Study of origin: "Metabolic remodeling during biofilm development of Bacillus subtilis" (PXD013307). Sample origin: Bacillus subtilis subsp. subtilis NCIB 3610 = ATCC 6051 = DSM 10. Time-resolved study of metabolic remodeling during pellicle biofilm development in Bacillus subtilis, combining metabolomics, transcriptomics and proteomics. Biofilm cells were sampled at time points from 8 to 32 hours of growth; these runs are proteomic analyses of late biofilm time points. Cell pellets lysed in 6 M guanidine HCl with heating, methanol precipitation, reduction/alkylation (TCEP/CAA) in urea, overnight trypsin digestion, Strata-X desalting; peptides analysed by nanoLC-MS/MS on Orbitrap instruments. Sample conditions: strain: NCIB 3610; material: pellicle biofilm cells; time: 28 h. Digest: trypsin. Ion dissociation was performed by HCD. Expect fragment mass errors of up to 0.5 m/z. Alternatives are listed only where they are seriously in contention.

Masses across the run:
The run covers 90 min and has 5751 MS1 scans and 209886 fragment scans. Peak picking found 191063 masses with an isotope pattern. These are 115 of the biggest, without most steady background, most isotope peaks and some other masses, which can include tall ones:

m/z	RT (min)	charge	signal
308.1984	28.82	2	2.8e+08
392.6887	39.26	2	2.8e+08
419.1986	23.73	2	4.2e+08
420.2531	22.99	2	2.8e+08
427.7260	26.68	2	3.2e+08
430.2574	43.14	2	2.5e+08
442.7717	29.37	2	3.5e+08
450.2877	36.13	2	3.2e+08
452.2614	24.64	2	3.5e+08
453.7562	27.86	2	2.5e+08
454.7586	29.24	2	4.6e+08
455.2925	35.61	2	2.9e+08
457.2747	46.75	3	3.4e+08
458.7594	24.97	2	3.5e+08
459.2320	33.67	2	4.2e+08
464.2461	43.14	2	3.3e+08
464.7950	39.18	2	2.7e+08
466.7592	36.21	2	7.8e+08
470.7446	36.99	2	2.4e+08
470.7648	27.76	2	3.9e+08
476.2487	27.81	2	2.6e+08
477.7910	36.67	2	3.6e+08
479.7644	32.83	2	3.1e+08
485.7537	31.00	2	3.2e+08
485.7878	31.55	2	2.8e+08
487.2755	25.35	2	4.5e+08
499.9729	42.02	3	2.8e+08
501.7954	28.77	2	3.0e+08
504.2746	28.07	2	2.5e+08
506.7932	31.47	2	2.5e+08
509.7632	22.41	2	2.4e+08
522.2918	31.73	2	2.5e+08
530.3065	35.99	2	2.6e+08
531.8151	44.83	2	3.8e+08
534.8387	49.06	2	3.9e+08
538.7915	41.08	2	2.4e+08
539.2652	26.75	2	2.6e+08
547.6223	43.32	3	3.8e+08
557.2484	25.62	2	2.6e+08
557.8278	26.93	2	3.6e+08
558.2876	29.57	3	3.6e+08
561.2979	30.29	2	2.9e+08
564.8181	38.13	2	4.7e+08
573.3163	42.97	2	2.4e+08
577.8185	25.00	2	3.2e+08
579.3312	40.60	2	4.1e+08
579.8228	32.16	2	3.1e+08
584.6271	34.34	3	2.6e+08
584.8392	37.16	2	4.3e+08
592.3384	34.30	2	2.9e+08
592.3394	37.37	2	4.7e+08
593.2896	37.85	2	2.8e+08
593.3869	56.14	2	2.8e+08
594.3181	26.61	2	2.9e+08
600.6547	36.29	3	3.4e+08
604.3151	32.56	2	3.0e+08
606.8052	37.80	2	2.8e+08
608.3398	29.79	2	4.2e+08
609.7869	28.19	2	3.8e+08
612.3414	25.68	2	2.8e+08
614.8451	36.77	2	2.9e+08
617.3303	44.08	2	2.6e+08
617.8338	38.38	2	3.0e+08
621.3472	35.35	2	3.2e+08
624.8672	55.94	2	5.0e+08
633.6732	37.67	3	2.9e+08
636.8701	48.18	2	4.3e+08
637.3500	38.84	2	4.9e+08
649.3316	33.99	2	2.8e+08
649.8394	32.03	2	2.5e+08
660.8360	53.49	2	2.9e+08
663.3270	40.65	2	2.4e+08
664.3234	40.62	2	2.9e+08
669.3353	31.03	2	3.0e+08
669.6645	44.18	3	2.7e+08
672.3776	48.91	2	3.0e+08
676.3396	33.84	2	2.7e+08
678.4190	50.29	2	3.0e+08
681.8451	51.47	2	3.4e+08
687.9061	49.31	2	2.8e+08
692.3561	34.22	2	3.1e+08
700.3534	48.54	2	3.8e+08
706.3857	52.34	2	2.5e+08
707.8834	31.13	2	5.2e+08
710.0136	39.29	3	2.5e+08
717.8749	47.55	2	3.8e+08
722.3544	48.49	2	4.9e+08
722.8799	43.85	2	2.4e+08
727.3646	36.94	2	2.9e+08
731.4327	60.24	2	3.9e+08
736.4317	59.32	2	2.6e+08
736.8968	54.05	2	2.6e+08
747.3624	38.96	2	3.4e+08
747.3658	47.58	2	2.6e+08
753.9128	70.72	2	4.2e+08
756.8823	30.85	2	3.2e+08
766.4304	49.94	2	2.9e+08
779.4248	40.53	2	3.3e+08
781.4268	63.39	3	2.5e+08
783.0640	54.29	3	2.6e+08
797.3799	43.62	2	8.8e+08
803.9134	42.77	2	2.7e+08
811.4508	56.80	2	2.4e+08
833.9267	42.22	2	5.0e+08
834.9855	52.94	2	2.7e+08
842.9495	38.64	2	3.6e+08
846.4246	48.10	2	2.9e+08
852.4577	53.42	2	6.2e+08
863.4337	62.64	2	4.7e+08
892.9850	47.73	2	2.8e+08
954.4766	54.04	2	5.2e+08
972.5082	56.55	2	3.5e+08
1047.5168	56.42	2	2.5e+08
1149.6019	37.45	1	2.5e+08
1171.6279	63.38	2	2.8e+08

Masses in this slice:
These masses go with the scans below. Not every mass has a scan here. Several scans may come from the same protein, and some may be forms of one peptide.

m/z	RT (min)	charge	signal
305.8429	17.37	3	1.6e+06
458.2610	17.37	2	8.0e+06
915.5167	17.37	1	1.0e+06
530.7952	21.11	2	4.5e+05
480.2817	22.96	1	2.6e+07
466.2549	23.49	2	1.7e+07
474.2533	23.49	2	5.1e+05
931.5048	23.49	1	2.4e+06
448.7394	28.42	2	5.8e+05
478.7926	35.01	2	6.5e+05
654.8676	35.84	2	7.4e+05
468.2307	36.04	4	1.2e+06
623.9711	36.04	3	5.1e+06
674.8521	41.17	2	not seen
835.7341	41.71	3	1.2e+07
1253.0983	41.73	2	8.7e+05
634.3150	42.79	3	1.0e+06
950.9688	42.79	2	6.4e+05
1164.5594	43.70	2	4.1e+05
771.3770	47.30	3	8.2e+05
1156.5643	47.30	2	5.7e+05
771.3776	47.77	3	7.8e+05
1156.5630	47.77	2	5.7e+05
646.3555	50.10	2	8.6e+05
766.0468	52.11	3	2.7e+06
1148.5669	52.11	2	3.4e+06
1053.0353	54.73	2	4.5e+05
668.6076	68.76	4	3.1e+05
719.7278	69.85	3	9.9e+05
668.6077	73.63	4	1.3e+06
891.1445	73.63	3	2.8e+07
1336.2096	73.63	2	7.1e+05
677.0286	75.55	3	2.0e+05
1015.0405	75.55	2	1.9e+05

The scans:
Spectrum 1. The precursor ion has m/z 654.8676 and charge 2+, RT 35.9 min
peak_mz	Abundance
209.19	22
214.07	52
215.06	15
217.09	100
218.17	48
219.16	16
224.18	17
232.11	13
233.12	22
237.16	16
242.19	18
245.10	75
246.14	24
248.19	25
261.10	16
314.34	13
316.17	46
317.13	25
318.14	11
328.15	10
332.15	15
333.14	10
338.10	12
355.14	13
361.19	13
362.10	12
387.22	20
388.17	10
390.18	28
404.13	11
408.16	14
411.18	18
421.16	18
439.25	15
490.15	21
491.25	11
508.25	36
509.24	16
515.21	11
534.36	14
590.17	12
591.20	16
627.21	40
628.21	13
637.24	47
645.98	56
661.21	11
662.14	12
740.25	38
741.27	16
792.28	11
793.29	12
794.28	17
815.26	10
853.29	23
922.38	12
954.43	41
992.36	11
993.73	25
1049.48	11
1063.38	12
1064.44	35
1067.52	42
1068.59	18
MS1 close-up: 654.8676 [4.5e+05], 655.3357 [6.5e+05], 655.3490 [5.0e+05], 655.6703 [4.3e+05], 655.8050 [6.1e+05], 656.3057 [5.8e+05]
What each peak is:
214.07	a(2) or y(2)-H2O
232.11	y(2)
242.19	b(2)
338.10	b(3)-NH3
355.14	b(3)
361.19	y(3)
439.25	b(4)-NH3
490.15	y(4)
534.36	y(9)++
627.21	y(5)
628.21	y(5) M+1
645.98	precursor-H2O++
740.25	y(6)
741.27	y(6) M+1
853.29	y(7)
954.43	y(8)
1067.52	y(9)
1068.59	y(9) M+1
Matches:
#1 QILTILHEEGR (confident)

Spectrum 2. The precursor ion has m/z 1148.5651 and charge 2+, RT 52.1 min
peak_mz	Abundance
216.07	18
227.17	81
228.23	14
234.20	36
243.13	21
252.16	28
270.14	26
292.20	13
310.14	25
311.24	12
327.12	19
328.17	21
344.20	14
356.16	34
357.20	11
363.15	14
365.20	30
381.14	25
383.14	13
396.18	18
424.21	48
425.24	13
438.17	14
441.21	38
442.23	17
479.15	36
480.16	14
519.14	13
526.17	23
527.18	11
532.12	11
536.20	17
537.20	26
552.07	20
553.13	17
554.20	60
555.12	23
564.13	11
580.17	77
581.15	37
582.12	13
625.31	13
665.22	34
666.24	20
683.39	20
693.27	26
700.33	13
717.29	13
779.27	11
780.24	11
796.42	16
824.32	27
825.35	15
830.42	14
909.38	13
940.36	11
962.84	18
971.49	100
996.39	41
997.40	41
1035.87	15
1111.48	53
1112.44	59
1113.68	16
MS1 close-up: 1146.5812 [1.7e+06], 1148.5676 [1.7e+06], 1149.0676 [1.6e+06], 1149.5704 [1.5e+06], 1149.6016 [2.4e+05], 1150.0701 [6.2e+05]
What each peak is:
216.07	y(2)-H2O
227.17	b(2)
234.20	y(2)
328.17	a(3)
356.16	b(3)
357.20	b(3) M+1
365.20	y(3)
479.15	y(4)
480.16	y(4) M+1
536.20	b(5)-H2O
554.20	b(5)
555.12	b(5) M+1
580.17	y(5)
581.15	y(5) M+1
625.31	b(6)
693.27	y(6)
779.27	b(8)-NH3
796.42	b(8)
824.32	y(7)
825.35	y(7) M+1
909.38	b(9)
996.39	y(9)
1111.48	y(10)
Matches:
#1 LIEPTAGNIYIDGDMITNMSK (confident)

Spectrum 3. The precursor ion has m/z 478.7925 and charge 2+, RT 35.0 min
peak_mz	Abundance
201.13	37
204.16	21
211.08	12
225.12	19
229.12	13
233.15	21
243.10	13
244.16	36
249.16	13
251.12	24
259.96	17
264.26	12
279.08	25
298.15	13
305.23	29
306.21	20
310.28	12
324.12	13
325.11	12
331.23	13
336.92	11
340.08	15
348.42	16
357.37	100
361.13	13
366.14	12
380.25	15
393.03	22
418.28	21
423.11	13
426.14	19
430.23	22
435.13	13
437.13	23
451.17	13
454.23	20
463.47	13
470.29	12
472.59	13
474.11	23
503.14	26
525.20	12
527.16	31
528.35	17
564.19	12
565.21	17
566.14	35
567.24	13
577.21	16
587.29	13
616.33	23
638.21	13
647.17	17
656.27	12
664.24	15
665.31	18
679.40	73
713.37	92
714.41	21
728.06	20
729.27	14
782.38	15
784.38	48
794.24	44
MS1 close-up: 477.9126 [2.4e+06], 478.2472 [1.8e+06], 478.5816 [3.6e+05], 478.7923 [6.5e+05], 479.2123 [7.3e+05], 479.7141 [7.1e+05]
What each peak is:
243.10	y(2)-NH3 or y(5)-H2O++
244.16	b(3)
357.37	y(7)++
454.23	b(5)
616.33	y(6)
679.40	b(8)-H2O
713.37	y(7)
714.41	y(7) M+1
784.38	y(8)
Matches:
#1 TAAPLSGVIK (confident)

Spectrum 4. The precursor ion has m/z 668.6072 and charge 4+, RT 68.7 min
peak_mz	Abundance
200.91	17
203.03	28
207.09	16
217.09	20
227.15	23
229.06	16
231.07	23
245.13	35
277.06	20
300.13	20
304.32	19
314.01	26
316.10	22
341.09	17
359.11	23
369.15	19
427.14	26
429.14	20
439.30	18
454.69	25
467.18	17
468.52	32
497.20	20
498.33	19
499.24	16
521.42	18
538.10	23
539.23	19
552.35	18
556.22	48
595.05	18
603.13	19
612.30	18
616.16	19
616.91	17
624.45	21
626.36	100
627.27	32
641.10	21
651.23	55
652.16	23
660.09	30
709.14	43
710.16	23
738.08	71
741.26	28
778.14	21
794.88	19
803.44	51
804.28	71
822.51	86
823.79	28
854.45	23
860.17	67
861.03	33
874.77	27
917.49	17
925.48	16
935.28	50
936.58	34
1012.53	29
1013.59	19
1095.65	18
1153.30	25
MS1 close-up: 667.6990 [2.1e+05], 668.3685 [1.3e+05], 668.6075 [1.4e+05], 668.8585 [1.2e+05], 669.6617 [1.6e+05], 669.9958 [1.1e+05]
What each peak is:
497.20	b(5)-H2O
612.30	b(6)
626.36	y(5)
627.27	y(5) M+1
738.08	y(13)++
741.26	y(6)
803.44	y(14)++
854.45	y(7)
860.17	y(15)++
925.48	y(8)
1012.53	y(9)
1013.59	y(9) M+1
Matches:
#1 ALTNDPDILLMDEAFSALDPLIRK (probable)

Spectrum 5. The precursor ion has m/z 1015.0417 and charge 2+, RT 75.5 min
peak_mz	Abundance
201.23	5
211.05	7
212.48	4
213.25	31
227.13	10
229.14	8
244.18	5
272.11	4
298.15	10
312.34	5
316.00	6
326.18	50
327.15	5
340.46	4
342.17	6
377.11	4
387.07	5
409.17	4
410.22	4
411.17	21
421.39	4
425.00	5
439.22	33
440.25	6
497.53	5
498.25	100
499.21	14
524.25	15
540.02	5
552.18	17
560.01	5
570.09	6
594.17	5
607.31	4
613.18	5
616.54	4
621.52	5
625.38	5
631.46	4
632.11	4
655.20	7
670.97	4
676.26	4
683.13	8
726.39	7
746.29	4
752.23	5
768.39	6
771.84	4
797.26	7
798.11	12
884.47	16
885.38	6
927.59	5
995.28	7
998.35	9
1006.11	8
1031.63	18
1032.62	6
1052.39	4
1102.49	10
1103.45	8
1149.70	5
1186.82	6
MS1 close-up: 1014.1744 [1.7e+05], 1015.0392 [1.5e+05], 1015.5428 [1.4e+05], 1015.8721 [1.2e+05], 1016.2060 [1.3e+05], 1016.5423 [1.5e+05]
What each peak is:
213.25	b(2)
298.15	a(3)
326.18	b(3)
411.17	a(4)
439.22	b(4)
440.25	b(4) M+1
498.25	y(4)
499.21	y(4) M+1
524.25	a(5)
552.18	b(5)
613.18	y(5)
683.13	b(6)
726.39	y(6)
797.26	y(7)
798.11	b(7)
884.47	y(8)
885.38	y(8) M+1
998.35	b(9)
1031.63	y(9)
1032.62	y(9) M+1
1102.49	y(10)
1103.45	y(10) M+1
Matches:
#1 PDILLMDEAFSALDPLIR (confident)

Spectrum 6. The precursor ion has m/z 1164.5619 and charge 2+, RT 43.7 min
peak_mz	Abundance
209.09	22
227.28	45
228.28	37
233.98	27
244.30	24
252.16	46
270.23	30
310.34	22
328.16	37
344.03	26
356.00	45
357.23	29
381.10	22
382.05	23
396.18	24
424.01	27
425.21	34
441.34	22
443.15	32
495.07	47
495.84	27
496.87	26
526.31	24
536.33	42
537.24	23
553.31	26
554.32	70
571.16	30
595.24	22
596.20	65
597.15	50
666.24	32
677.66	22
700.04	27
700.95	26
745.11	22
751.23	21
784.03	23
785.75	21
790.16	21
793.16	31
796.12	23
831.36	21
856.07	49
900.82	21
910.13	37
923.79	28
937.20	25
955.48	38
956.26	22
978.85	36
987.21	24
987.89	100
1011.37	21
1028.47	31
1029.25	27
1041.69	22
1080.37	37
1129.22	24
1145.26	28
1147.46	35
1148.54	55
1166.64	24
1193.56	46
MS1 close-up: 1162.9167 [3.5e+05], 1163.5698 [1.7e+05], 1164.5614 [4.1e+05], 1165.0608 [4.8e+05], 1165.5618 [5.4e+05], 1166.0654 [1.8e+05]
Against scan 2, the neutral mass is about 31.99 Da heavier. Shared peaks include that scan's b(2), b(3), b(5), b(8) and y(2). Moved by the same mass: that scan's y(7) to 856.07, y(9) to 1028.47.
What each peak is:
209.09	b(2)-H2O
227.28	b(2)
233.98	y(2)
328.16	a(3)
356.00	b(3)
381.10	y(3)
495.07	y(4)
526.31	a(5)
536.33	b(5)-H2O
554.32	b(5)
596.20	y(5)
796.12	b(8)
856.07	y(7)
987.21	y(18)++
1011.37	y(9)-NH3
1028.47	y(9)
Matches:
#1 LIEPTAGNIYIDGDM(ox)ITNM(ox)SK (confident)

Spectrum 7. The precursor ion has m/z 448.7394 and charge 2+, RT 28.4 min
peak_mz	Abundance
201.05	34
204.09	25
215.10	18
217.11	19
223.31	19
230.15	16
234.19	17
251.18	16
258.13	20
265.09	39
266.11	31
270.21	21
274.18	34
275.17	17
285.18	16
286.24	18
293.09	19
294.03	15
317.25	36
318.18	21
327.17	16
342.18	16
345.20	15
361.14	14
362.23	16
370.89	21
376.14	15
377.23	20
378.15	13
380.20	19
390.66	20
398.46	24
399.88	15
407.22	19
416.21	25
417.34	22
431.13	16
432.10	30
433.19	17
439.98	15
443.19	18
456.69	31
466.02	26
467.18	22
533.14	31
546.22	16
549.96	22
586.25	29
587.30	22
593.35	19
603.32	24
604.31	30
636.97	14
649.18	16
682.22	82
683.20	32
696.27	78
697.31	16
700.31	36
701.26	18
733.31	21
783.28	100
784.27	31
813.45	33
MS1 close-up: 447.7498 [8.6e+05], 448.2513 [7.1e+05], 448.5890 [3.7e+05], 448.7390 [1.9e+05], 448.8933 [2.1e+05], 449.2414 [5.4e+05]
What each peak is:
201.05	b(2)
204.09	y(2)
317.25	y(3)
432.10	y(4)
533.14	y(5)
696.27	y(6)
697.31	y(6) M+1
783.28	y(7)
784.27	y(7) M+1
Matches:
#1 ISYTDLGK (confident)

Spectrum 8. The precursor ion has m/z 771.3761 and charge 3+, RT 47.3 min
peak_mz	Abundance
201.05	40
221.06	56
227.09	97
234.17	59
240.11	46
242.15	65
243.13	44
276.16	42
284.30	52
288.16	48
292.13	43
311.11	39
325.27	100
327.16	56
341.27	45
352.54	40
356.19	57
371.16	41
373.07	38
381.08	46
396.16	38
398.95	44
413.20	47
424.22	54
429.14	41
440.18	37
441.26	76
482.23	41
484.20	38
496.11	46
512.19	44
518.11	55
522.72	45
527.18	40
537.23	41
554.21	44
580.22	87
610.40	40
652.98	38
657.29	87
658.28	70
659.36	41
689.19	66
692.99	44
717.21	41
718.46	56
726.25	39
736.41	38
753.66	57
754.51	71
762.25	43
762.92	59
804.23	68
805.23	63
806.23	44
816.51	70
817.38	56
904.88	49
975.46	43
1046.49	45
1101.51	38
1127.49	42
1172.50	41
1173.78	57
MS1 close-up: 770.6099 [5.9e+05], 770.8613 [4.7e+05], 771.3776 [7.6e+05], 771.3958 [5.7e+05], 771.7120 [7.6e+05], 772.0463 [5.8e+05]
Relative to scan 6, this peptide measures about 16.00 Da lighter. Recurring here: scan 6's b(2), b(3), b(5) and y(2). Moved by the same mass: that scan's y(5) to 580.22.
What each peak is:
227.09	b(2)
234.17	y(2)
356.19	b(3)
554.21	b(5)
580.22	y(5)
1127.49	y(10)
Matches:
#1 LIEPTAGNIYIDGDM(ox)ITNMSK (probable)

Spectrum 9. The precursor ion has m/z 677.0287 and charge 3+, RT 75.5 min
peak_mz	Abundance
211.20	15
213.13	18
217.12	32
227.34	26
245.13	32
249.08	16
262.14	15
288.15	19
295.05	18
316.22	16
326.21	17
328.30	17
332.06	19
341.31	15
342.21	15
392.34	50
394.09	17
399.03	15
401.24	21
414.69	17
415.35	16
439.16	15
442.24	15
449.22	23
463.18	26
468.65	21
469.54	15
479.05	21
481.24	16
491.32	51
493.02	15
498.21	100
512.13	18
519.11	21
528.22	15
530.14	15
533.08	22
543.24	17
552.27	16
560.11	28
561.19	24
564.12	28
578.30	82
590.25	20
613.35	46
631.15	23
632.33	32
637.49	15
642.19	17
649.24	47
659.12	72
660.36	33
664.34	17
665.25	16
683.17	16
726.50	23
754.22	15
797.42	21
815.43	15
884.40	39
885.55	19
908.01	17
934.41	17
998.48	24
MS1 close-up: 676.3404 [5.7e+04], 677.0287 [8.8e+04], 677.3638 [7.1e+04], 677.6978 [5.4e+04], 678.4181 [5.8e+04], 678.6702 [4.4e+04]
The same neutral mass as scan 5, at another charge and at about the same time. Shared peaks include that scan's b(5), b(6), b(9), y(4), y(5), y(6), y(7) and y(8).
What each peak is:
213.13	b(2)
288.15	y(2)
326.21	b(3)
401.24	y(3)
439.16	b(4)
481.24	y(4)-NH3
498.21	y(4)
552.27	b(5)
613.35	y(5)
683.17	b(6)
726.50	y(6)
797.42	y(7)
884.40	y(8)
885.55	y(8) M+1
998.48	b(9)
Matches:
#1 PDILLMDEAFSALDPLIR (confident)

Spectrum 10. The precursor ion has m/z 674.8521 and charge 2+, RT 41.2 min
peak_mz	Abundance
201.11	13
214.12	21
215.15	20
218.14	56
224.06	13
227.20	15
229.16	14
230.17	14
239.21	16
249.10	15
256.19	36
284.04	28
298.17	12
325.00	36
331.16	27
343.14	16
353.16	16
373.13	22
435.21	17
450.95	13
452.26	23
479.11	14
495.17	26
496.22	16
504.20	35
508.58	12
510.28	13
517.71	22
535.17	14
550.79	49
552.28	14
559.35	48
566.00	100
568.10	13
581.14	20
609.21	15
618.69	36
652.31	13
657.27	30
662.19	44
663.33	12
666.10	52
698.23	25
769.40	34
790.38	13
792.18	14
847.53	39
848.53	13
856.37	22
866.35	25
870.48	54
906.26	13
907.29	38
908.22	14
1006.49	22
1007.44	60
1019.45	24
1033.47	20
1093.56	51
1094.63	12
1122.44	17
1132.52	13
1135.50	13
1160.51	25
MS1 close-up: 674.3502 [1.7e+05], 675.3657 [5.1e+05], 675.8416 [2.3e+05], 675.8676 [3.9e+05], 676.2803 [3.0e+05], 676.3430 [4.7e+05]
What each peak is:
256.19	b(3)
343.14	b(4)
373.13	y(3)
504.20	y(4)
666.10	precursor-H2O++
792.18	y(6)
907.29	y(7)
908.22	y(7) M+1
1006.49	y(8)
1093.56	y(9)
1094.63	y(9) M+1
Matches:
#1 GVVSVDC(cam)QMLIK (confident)

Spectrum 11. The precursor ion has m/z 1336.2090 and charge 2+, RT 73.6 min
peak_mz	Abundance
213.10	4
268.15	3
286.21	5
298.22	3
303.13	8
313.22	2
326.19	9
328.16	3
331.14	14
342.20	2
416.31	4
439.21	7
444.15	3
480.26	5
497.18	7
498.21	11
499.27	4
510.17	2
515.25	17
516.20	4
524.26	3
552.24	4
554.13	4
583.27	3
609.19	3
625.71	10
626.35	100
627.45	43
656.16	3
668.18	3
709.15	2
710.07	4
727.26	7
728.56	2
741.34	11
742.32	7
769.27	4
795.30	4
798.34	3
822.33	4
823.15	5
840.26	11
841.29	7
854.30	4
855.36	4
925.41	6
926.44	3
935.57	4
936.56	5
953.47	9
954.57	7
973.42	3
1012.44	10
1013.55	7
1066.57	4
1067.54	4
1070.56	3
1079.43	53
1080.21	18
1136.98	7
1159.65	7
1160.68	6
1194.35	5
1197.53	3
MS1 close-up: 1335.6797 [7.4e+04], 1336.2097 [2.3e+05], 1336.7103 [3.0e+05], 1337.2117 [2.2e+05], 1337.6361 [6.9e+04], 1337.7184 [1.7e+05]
Same neutral mass as scan 4, at another charge, but 5 min later. Shared peaks include scan 4's y(5), y(6) and y(9).
What each peak is:
268.15	b(3)-H2O
303.13	y(2)
416.31	y(3)
497.18	b(5)-H2O
498.21	b(5)-NH3
499.27	b(5)-NH3 M+1
515.25	b(5)
516.20	b(5) M+1
626.35	y(5)
627.45	y(5) M+1
709.15	b(7)-H2O
710.07	b(7)-NH3
727.26	b(7)
741.34	y(6)
822.33	b(8)-H2O
840.26	b(8)
841.29	b(8) M+1
953.47	b(9)
954.57	b(9) M+1
1012.44	y(9)
1013.55	y(9) M+1
1066.57	b(10)
1079.43	y(19)++
1159.65	y(10)
1160.68	y(10) M+1
1197.53	b(11)
Matches:
#1 ALTNDPDILLMDEAFSALDPLIRK (confident)

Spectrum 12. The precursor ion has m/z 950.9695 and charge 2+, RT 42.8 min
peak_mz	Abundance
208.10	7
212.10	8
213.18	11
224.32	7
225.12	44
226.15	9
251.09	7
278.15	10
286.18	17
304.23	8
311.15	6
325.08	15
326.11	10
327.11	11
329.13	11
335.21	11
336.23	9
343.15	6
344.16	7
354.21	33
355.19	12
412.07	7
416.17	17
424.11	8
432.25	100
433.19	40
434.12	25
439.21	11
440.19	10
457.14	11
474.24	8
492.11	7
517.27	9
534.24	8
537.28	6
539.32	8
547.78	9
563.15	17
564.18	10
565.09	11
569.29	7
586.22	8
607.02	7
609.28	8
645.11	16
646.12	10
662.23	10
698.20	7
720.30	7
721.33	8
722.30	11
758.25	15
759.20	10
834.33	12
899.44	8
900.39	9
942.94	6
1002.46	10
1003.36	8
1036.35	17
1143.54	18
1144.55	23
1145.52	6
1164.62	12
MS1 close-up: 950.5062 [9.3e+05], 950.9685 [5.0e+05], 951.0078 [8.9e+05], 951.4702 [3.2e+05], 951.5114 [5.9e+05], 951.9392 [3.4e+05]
What each peak is:
225.12	b(2)
354.21	b(3)
355.19	b(3) M+1
474.24	y(4)-H2O
492.11	y(4)
517.27	b(4)
607.02	y(5)
645.11	b(5)
720.30	y(6)
758.25	b(6)
1143.54	y(10)
1164.62	b(10)-NH3
Matches:
#1 SHEYQIPNLVLDETDK (confident)

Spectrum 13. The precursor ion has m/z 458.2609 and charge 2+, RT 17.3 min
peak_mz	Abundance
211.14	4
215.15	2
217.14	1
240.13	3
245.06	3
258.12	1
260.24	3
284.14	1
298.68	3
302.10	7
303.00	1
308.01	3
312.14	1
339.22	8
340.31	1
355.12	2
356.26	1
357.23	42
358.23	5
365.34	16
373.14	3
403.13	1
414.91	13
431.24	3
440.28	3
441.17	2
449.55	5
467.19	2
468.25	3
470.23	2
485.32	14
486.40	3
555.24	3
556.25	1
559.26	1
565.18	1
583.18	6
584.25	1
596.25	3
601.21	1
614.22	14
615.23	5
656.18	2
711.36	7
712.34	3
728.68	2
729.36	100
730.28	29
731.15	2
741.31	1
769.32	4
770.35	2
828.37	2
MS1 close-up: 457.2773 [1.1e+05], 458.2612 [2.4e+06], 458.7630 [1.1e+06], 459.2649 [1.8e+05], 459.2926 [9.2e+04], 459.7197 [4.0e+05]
What each peak is:
260.24	y(2)
302.10	b(3)
339.22	y(3)-H2O
357.23	y(3)
358.23	y(3) M+1
365.34	y(6)++
414.91	y(7)++
431.24	b(4)
468.25	y(4)-NH3
485.32	y(4)
486.40	y(4) M+1
559.26	b(5)
614.22	y(5)
615.23	y(5) M+1
711.36	y(6)-H2O
729.36	y(6)
730.28	y(6) M+1
769.32	b(7)
770.35	b(7) M+1
828.37	y(7)
Matches:
#1 SVDEKPIK (confident)

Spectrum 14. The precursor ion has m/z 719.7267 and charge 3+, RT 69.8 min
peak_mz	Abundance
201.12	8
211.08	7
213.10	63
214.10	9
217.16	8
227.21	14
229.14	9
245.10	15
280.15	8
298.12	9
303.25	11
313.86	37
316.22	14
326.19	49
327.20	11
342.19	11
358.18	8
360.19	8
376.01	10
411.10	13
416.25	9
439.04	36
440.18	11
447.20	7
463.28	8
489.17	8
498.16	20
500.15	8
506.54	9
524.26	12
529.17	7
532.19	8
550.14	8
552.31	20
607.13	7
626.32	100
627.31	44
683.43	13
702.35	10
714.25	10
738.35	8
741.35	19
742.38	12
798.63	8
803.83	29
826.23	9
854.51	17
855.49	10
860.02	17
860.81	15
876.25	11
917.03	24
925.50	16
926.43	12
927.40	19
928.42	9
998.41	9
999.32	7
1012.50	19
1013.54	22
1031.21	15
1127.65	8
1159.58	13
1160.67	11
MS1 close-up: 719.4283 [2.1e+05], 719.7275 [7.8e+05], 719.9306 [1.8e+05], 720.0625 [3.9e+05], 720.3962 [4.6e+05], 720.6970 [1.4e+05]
Against scan 5, the neutral mass is about 128.09 Da heavier. Shared peaks include that scan's b(2), b(3), b(4), b(5), b(6) and b(9). Shifted by that mass: scan 5's y(4) to 626.32 (y(5) here), y(5) to 741.35 (y(6) here), y(6) to 854.51 (y(7) here), y(7) to 925.50 (y(8) here), y(8) to 1012.50 (y(9) here).
What each peak is:
213.10	b(2)
298.12	a(3)
303.25	y(2)
313.86	y(5)++
326.19	b(3)
411.10	y(11)+++ or a(4)
416.25	y(3)
439.04	b(4)
440.18	b(4) M+1
463.28	y(8)++
500.15	b(9)++
524.26	a(5)
529.17	y(4)
552.31	b(5)
626.32	y(5)
627.31	y(5) M+1
683.43	b(6)
738.35	y(13)++
741.35	y(6)
803.83	y(14)++
854.51	y(7)
855.49	y(7) M+1
860.02	y(15)++
925.50	y(8)
927.40	b(8)
928.42	b(8) M+1
998.41	b(9)
999.32	b(9) M+1
1012.50	y(9)
1159.58	y(10)
1160.67	y(10) M+1
Matches:
#1 PDILLMDEAFSALDPLIRK (confident)

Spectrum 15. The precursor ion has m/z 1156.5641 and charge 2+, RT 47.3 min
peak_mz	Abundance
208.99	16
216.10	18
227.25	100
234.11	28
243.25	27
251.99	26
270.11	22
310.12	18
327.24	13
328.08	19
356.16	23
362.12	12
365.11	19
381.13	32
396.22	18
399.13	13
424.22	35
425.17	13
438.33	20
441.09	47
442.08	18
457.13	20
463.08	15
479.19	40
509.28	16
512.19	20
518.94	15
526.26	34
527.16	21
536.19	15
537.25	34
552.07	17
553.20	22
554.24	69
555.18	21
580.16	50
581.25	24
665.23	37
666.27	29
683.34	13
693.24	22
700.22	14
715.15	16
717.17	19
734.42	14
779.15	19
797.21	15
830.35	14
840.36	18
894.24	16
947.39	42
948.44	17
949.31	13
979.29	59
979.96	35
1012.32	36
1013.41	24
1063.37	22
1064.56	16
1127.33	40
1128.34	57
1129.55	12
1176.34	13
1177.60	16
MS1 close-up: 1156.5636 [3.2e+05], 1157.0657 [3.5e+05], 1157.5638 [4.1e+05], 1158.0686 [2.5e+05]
The same neutral mass as scan 8, in a different charge state and at about the same time. Shared peaks include scan 8's b(2), b(3), b(5), y(2), y(5) and y(10).
What each peak is:
216.10	y(2)-H2O
227.25	b(2)
234.11	y(2)
328.08	a(3)
356.16	b(3)
365.11	y(3)
479.19	y(4)
526.26	a(5)
536.19	b(5)-H2O
554.24	b(5)
555.18	b(5) M+1
580.16	y(5)
581.25	y(5) M+1
693.24	y(6)
840.36	y(7)
979.29	y(18)++
1012.32	y(9)
1013.41	y(9) M+1
1127.33	y(10)
Matches:
#1 LIEPTAGNIYIDGDM(ox)ITNMSK (confident)

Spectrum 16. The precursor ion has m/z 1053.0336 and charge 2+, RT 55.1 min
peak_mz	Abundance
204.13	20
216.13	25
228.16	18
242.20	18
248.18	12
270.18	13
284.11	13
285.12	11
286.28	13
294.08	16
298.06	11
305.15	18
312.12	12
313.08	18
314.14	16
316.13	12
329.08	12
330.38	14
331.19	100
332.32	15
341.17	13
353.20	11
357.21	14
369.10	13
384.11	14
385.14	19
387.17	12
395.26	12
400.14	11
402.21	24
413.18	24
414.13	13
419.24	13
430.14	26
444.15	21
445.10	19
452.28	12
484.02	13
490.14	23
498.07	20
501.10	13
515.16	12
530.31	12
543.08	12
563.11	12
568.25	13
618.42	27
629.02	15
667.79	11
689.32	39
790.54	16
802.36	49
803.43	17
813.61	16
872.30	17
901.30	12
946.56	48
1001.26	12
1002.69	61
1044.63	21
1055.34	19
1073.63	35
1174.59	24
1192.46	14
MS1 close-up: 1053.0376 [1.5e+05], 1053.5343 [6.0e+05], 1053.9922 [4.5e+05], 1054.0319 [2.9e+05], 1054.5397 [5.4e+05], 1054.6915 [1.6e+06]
What each peak is: no ion series assigned
Matches: none found

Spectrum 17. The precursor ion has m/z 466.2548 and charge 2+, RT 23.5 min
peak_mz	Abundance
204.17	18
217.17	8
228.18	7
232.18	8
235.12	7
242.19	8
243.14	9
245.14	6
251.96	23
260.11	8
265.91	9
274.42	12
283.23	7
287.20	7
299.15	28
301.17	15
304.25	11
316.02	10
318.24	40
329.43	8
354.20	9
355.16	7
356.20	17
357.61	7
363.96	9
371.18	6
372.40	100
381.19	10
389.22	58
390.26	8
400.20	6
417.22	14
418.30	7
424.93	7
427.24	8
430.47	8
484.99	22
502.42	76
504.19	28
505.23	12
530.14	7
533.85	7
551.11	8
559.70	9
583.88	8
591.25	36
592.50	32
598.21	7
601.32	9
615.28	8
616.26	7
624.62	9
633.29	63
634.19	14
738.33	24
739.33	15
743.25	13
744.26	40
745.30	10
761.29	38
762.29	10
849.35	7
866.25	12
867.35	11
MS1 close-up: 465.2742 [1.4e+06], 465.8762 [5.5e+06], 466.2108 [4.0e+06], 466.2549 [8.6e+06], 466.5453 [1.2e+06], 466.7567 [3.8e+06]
What each peak is:
204.17	y(2)
299.15	b(3)
301.17	y(3)-NH3
318.24	y(3)
371.18	y(4)-H2O
381.19	y(7)++
389.22	y(4)
390.26	y(4) M+1
502.42	y(5)
633.29	y(6)
634.19	y(6) M+1
761.29	y(7)
762.29	y(7) M+1
Matches:
#1 AVQMLANGK (confident)

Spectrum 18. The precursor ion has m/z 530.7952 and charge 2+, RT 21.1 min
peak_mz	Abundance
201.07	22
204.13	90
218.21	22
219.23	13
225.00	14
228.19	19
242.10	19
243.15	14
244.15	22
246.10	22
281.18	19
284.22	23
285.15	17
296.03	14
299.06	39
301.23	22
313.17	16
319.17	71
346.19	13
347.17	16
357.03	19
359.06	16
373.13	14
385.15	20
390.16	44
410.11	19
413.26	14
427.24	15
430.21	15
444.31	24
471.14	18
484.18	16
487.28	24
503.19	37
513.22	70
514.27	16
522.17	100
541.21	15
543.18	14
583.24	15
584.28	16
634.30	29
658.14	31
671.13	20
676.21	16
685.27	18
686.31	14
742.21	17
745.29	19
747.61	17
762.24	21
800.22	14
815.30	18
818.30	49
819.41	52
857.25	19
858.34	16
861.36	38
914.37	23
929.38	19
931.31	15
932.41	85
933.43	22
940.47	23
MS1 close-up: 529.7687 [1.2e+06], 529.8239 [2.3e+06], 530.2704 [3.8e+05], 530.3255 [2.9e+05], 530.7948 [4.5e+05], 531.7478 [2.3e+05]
What each peak is:
204.13	y(2)
281.18	b(3)-H2O
299.06	b(3)
319.17	y(3)
373.13	y(4)-NH3
390.16	y(4)
410.11	b(4)-NH3
427.24	b(4)
503.19	y(5)
522.17	precursor-H2O++
541.21	b(5)-NH3
634.30	y(6)
745.29	y(7)-NH3
762.24	y(7)
861.36	y(8)
914.37	b(9)
932.41	y(9)
933.43	y(9) M+1
Matches:
#1 KAVQMLAN(deam)GK (confident)

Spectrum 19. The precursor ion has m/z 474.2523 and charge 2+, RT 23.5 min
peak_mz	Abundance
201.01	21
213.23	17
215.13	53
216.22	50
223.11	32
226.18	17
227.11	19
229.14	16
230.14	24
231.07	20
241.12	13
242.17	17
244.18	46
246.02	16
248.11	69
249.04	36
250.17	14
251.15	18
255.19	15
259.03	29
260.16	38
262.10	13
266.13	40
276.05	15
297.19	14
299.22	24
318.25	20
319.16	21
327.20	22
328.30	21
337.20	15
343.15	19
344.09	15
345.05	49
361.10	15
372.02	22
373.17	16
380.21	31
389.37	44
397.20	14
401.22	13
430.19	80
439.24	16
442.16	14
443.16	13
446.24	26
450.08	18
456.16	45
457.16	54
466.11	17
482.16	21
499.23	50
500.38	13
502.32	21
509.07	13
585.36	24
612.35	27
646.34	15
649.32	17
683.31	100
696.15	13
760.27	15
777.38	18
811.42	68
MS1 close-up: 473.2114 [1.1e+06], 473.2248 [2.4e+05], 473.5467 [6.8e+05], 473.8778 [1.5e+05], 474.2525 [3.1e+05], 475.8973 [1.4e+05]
Compared with scan 17, this peptide measures about 16.00 Da heavier. The peaks in common include that scan's b(3), y(3), y(4) and y(5). Shifted by that mass: that scan's y(6) to 649.32, y(7) to 777.38.
What each peak is:
299.22	b(3)
318.25	y(3)
389.37	y(4)
446.24	b(4)
502.32	y(5)
612.35	b(6)-H2O
649.32	y(6)
777.38	y(7)
Matches:
#1 AVQM(ox)LANGK (confident)

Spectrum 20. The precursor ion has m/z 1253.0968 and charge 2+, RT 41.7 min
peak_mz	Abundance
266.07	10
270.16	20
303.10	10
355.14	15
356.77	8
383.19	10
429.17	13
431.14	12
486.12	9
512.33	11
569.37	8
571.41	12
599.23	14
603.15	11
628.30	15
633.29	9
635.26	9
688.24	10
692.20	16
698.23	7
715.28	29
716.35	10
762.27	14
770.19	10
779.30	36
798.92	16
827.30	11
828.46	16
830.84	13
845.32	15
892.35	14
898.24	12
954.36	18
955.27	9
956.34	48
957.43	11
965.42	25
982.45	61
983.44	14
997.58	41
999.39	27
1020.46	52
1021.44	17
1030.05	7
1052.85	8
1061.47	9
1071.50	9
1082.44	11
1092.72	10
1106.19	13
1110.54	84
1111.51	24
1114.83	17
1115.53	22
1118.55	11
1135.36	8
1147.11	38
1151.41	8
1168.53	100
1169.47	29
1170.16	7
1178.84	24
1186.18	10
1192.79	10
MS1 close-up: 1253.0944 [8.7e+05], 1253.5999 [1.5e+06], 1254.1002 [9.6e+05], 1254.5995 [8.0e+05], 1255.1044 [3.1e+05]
What each peak is:
270.16	b(3)
303.10	y(2)
355.14	a(4)
383.19	b(4)
431.14	y(3)
512.33	b(5)
569.37	b(6)
635.26	y(5)
692.20	y(6)
716.35	b(7)
762.27	y(7)-NH3 or y(13)++
779.30	y(7)
827.30	b(8)-H2O
830.84	y(14)++
845.32	b(8)
892.35	y(8)
982.45	b(9)
983.44	b(9) M+1
997.58	y(17)++
1020.46	y(9)
1021.44	y(9) M+1
1052.85	y(18)-H2O++
1082.44	a(10)
1110.54	b(10)
1111.51	b(10) M+1
1118.55	y(19)++ or y(10)-NH3
1135.36	y(10)
1147.11	y(20)++
Matches:
#1 LVGLEGFEHQYPDQLSGGM(ox)QQR (confident)

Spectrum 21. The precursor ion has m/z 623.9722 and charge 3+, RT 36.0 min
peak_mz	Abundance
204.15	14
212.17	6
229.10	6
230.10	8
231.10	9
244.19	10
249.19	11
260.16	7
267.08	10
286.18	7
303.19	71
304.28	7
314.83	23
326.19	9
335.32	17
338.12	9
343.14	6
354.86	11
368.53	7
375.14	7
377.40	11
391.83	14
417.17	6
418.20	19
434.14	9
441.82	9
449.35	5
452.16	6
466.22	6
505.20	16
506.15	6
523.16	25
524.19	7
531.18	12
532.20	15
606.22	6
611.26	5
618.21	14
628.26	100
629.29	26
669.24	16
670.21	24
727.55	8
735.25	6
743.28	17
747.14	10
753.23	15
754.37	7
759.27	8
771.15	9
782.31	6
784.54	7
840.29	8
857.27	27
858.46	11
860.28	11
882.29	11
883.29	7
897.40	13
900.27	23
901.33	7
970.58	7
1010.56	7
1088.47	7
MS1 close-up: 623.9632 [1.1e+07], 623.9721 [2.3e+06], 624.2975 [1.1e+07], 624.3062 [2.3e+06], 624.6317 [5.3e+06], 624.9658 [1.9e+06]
What each peak is:
204.15	y(2)
244.19	b(2)
286.18	y(3)-NH3
303.19	y(3)
335.32	y(6)++
375.14	b(3)
391.83	y(7)++
417.17	y(4)
418.20	y(11)+++
449.35	y(8)++
532.20	y(5)
618.21	b(5)
669.24	y(6)
670.21	b(11)++
747.14	b(6)
782.31	y(7)
784.54	b(13)++
860.28	b(7)
897.40	y(8)
1010.56	y(9)
1088.47	b(9)
Matches:
#1 KDMQDELLDLHDNVGK (confident)

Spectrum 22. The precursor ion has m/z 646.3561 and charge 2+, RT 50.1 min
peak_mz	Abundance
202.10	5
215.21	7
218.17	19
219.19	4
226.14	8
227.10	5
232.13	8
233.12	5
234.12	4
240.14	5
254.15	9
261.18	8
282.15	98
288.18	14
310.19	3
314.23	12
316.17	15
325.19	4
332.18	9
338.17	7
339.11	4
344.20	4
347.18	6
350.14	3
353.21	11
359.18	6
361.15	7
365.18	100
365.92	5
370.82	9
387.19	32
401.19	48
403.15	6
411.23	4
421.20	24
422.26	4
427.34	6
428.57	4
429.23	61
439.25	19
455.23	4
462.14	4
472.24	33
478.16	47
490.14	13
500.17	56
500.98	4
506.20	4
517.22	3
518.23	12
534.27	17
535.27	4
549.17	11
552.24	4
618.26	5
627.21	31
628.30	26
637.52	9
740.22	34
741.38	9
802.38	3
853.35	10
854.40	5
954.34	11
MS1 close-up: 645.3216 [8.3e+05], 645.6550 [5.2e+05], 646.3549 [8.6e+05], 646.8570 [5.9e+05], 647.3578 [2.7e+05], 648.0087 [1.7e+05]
Relative to scan 1, the neutral mass is about 17.02 Da lighter. Shared peaks include that scan's y(2), y(3), y(4), y(5), y(6), y(7) and y(8). Moved by the same mass: that scan's b(3) to 338.17.
What each peak is:
232.13	y(2)
310.19	a(3)
314.23	y(5)++
338.17	b(3)
361.15	y(3)
370.82	y(6)++
411.23	a(4)
421.20	b(4)-H2O
427.34	y(7)++
439.25	b(4)
478.16	y(8)++
490.14	y(4)
534.27	b(5)-H2O or y(9)++
552.24	b(5)
627.21	y(5)
637.52	precursor-H2O++
740.22	y(6)
741.38	y(6) M+1
802.38	b(7)
853.35	y(7)
854.40	y(7) M+1
954.34	y(8)
Matches:
#1 (pyro)-QILTILHEEGR (confident)

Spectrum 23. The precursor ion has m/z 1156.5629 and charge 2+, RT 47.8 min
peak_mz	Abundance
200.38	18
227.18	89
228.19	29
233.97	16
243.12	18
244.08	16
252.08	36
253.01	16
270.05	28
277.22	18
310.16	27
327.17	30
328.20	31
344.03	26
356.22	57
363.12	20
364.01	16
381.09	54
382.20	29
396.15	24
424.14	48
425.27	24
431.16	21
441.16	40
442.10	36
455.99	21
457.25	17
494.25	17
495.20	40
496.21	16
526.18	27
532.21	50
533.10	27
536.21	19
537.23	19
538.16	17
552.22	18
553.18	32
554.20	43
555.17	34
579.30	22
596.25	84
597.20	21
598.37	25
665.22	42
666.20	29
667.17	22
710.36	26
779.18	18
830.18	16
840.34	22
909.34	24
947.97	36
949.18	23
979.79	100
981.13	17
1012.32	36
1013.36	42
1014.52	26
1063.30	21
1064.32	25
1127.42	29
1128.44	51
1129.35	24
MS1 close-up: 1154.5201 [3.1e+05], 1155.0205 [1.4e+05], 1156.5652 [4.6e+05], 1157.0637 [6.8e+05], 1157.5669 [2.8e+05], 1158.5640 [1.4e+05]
The same precursor as scan 15 and at about the same time. A modification may sit on another residue here, which would move the fragments between the two sites. Shared peaks include that scan's b(2), b(3), b(5), y(2), y(7), y(9) and y(10).
What each peak is:
227.18	b(2)
233.97	y(2)
328.20	a(3)
356.22	b(3)
363.12	y(3)-H2O
381.09	y(3)
495.20	y(4)
496.21	y(4) M+1
536.21	b(5)-H2O
554.20	b(5)
596.25	y(5)
597.20	y(5) M+1
840.34	y(7)
909.34	b(9)
1012.32	y(9)
1127.42	y(10)
Matches:
#1 LIEPTAGNIYIDGDMITNM(ox)SK (confident)

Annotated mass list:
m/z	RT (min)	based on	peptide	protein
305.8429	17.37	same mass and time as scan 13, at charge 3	SVDEKPIK	opuAA
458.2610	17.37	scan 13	SVDEKPIK	opuAA
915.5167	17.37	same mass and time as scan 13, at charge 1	SVDEKPIK	opuAA
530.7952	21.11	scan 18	KAVQMLAN(deam)GK	opuAA
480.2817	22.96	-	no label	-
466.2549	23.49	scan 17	AVQMLANGK	opuAA
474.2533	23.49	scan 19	AVQM(ox)LANGK	opuAA
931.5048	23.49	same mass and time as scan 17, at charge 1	AVQMLANGK	opuAA
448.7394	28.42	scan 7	ISYTDLGK	ywrC
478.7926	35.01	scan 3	TAAPLSGVIK	proH
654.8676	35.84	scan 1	QILTILHEEGR	ywrC
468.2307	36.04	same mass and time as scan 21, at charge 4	KDMQDELLDLHDNVGK	opuAA
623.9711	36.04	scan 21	KDMQDELLDLHDNVGK	opuAA
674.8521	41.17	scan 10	GVVSVDC(cam)QMLIK	ywrC
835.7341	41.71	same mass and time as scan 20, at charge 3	LVGLEGFEHQYPDQLSGGM(ox)QQR	opuAA
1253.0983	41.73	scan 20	LVGLEGFEHQYPDQLSGGM(ox)QQR	opuAA
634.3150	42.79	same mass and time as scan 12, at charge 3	SHEYQIPNLVLDETDK	ywrC
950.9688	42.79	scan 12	SHEYQIPNLVLDETDK	ywrC
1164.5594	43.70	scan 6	LIEPTAGNIYIDGDM(ox)ITNM(ox)SK	opuAA
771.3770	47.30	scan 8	LIEPTAGNIYIDGDM(ox)ITNMSK	opuAA
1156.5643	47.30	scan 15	LIEPTAGNIYIDGDM(ox)ITNMSK	opuAA
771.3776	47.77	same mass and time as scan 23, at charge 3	LIEPTAGNIYIDGDMITNM(ox)SK	opuAA
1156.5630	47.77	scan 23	LIEPTAGNIYIDGDMITNM(ox)SK	opuAA
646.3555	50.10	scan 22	(pyro)-QILTILHEEGR	ywrC
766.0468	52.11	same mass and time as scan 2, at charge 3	LIEPTAGNIYIDGDMITNMSK	opuAA
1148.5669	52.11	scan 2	LIEPTAGNIYIDGDMITNMSK	opuAA
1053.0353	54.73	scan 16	no label	-
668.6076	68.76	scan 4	ALTNDPDILLMDEAFSALDPLIRK	opuAA
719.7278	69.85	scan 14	PDILLMDEAFSALDPLIRK	opuAA
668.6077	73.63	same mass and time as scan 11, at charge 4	ALTNDPDILLMDEAFSALDPLIRK	opuAA
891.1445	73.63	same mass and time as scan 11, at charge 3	ALTNDPDILLMDEAFSALDPLIRK	opuAA
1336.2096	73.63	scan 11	ALTNDPDILLMDEAFSALDPLIRK	opuAA
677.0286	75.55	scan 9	PDILLMDEAFSALDPLIR	opuAA
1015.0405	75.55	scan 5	PDILLMDEAFSALDPLIR	opuAA

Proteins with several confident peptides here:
- Scans 1, 7, 10, 12 and 22: 4 peptides of Uncharacterized HTH-type transcriptional regulator YwrC (ywrC, O05217). These scans cover residues 2-36 and 137-148 of its 158 residues.
- Scans 2, 4, 5, 6, 8, 9, 11, 13, 14, 15, 17, 18, 19, 20, 21 and 23: 9 peptides of Glycine betaine transport ATP-binding protein OpuAA (opuAA, P46920). These scans cover residues 2-9, 25-34, 82-102, 156-177 and 183-221 of its 418 residues.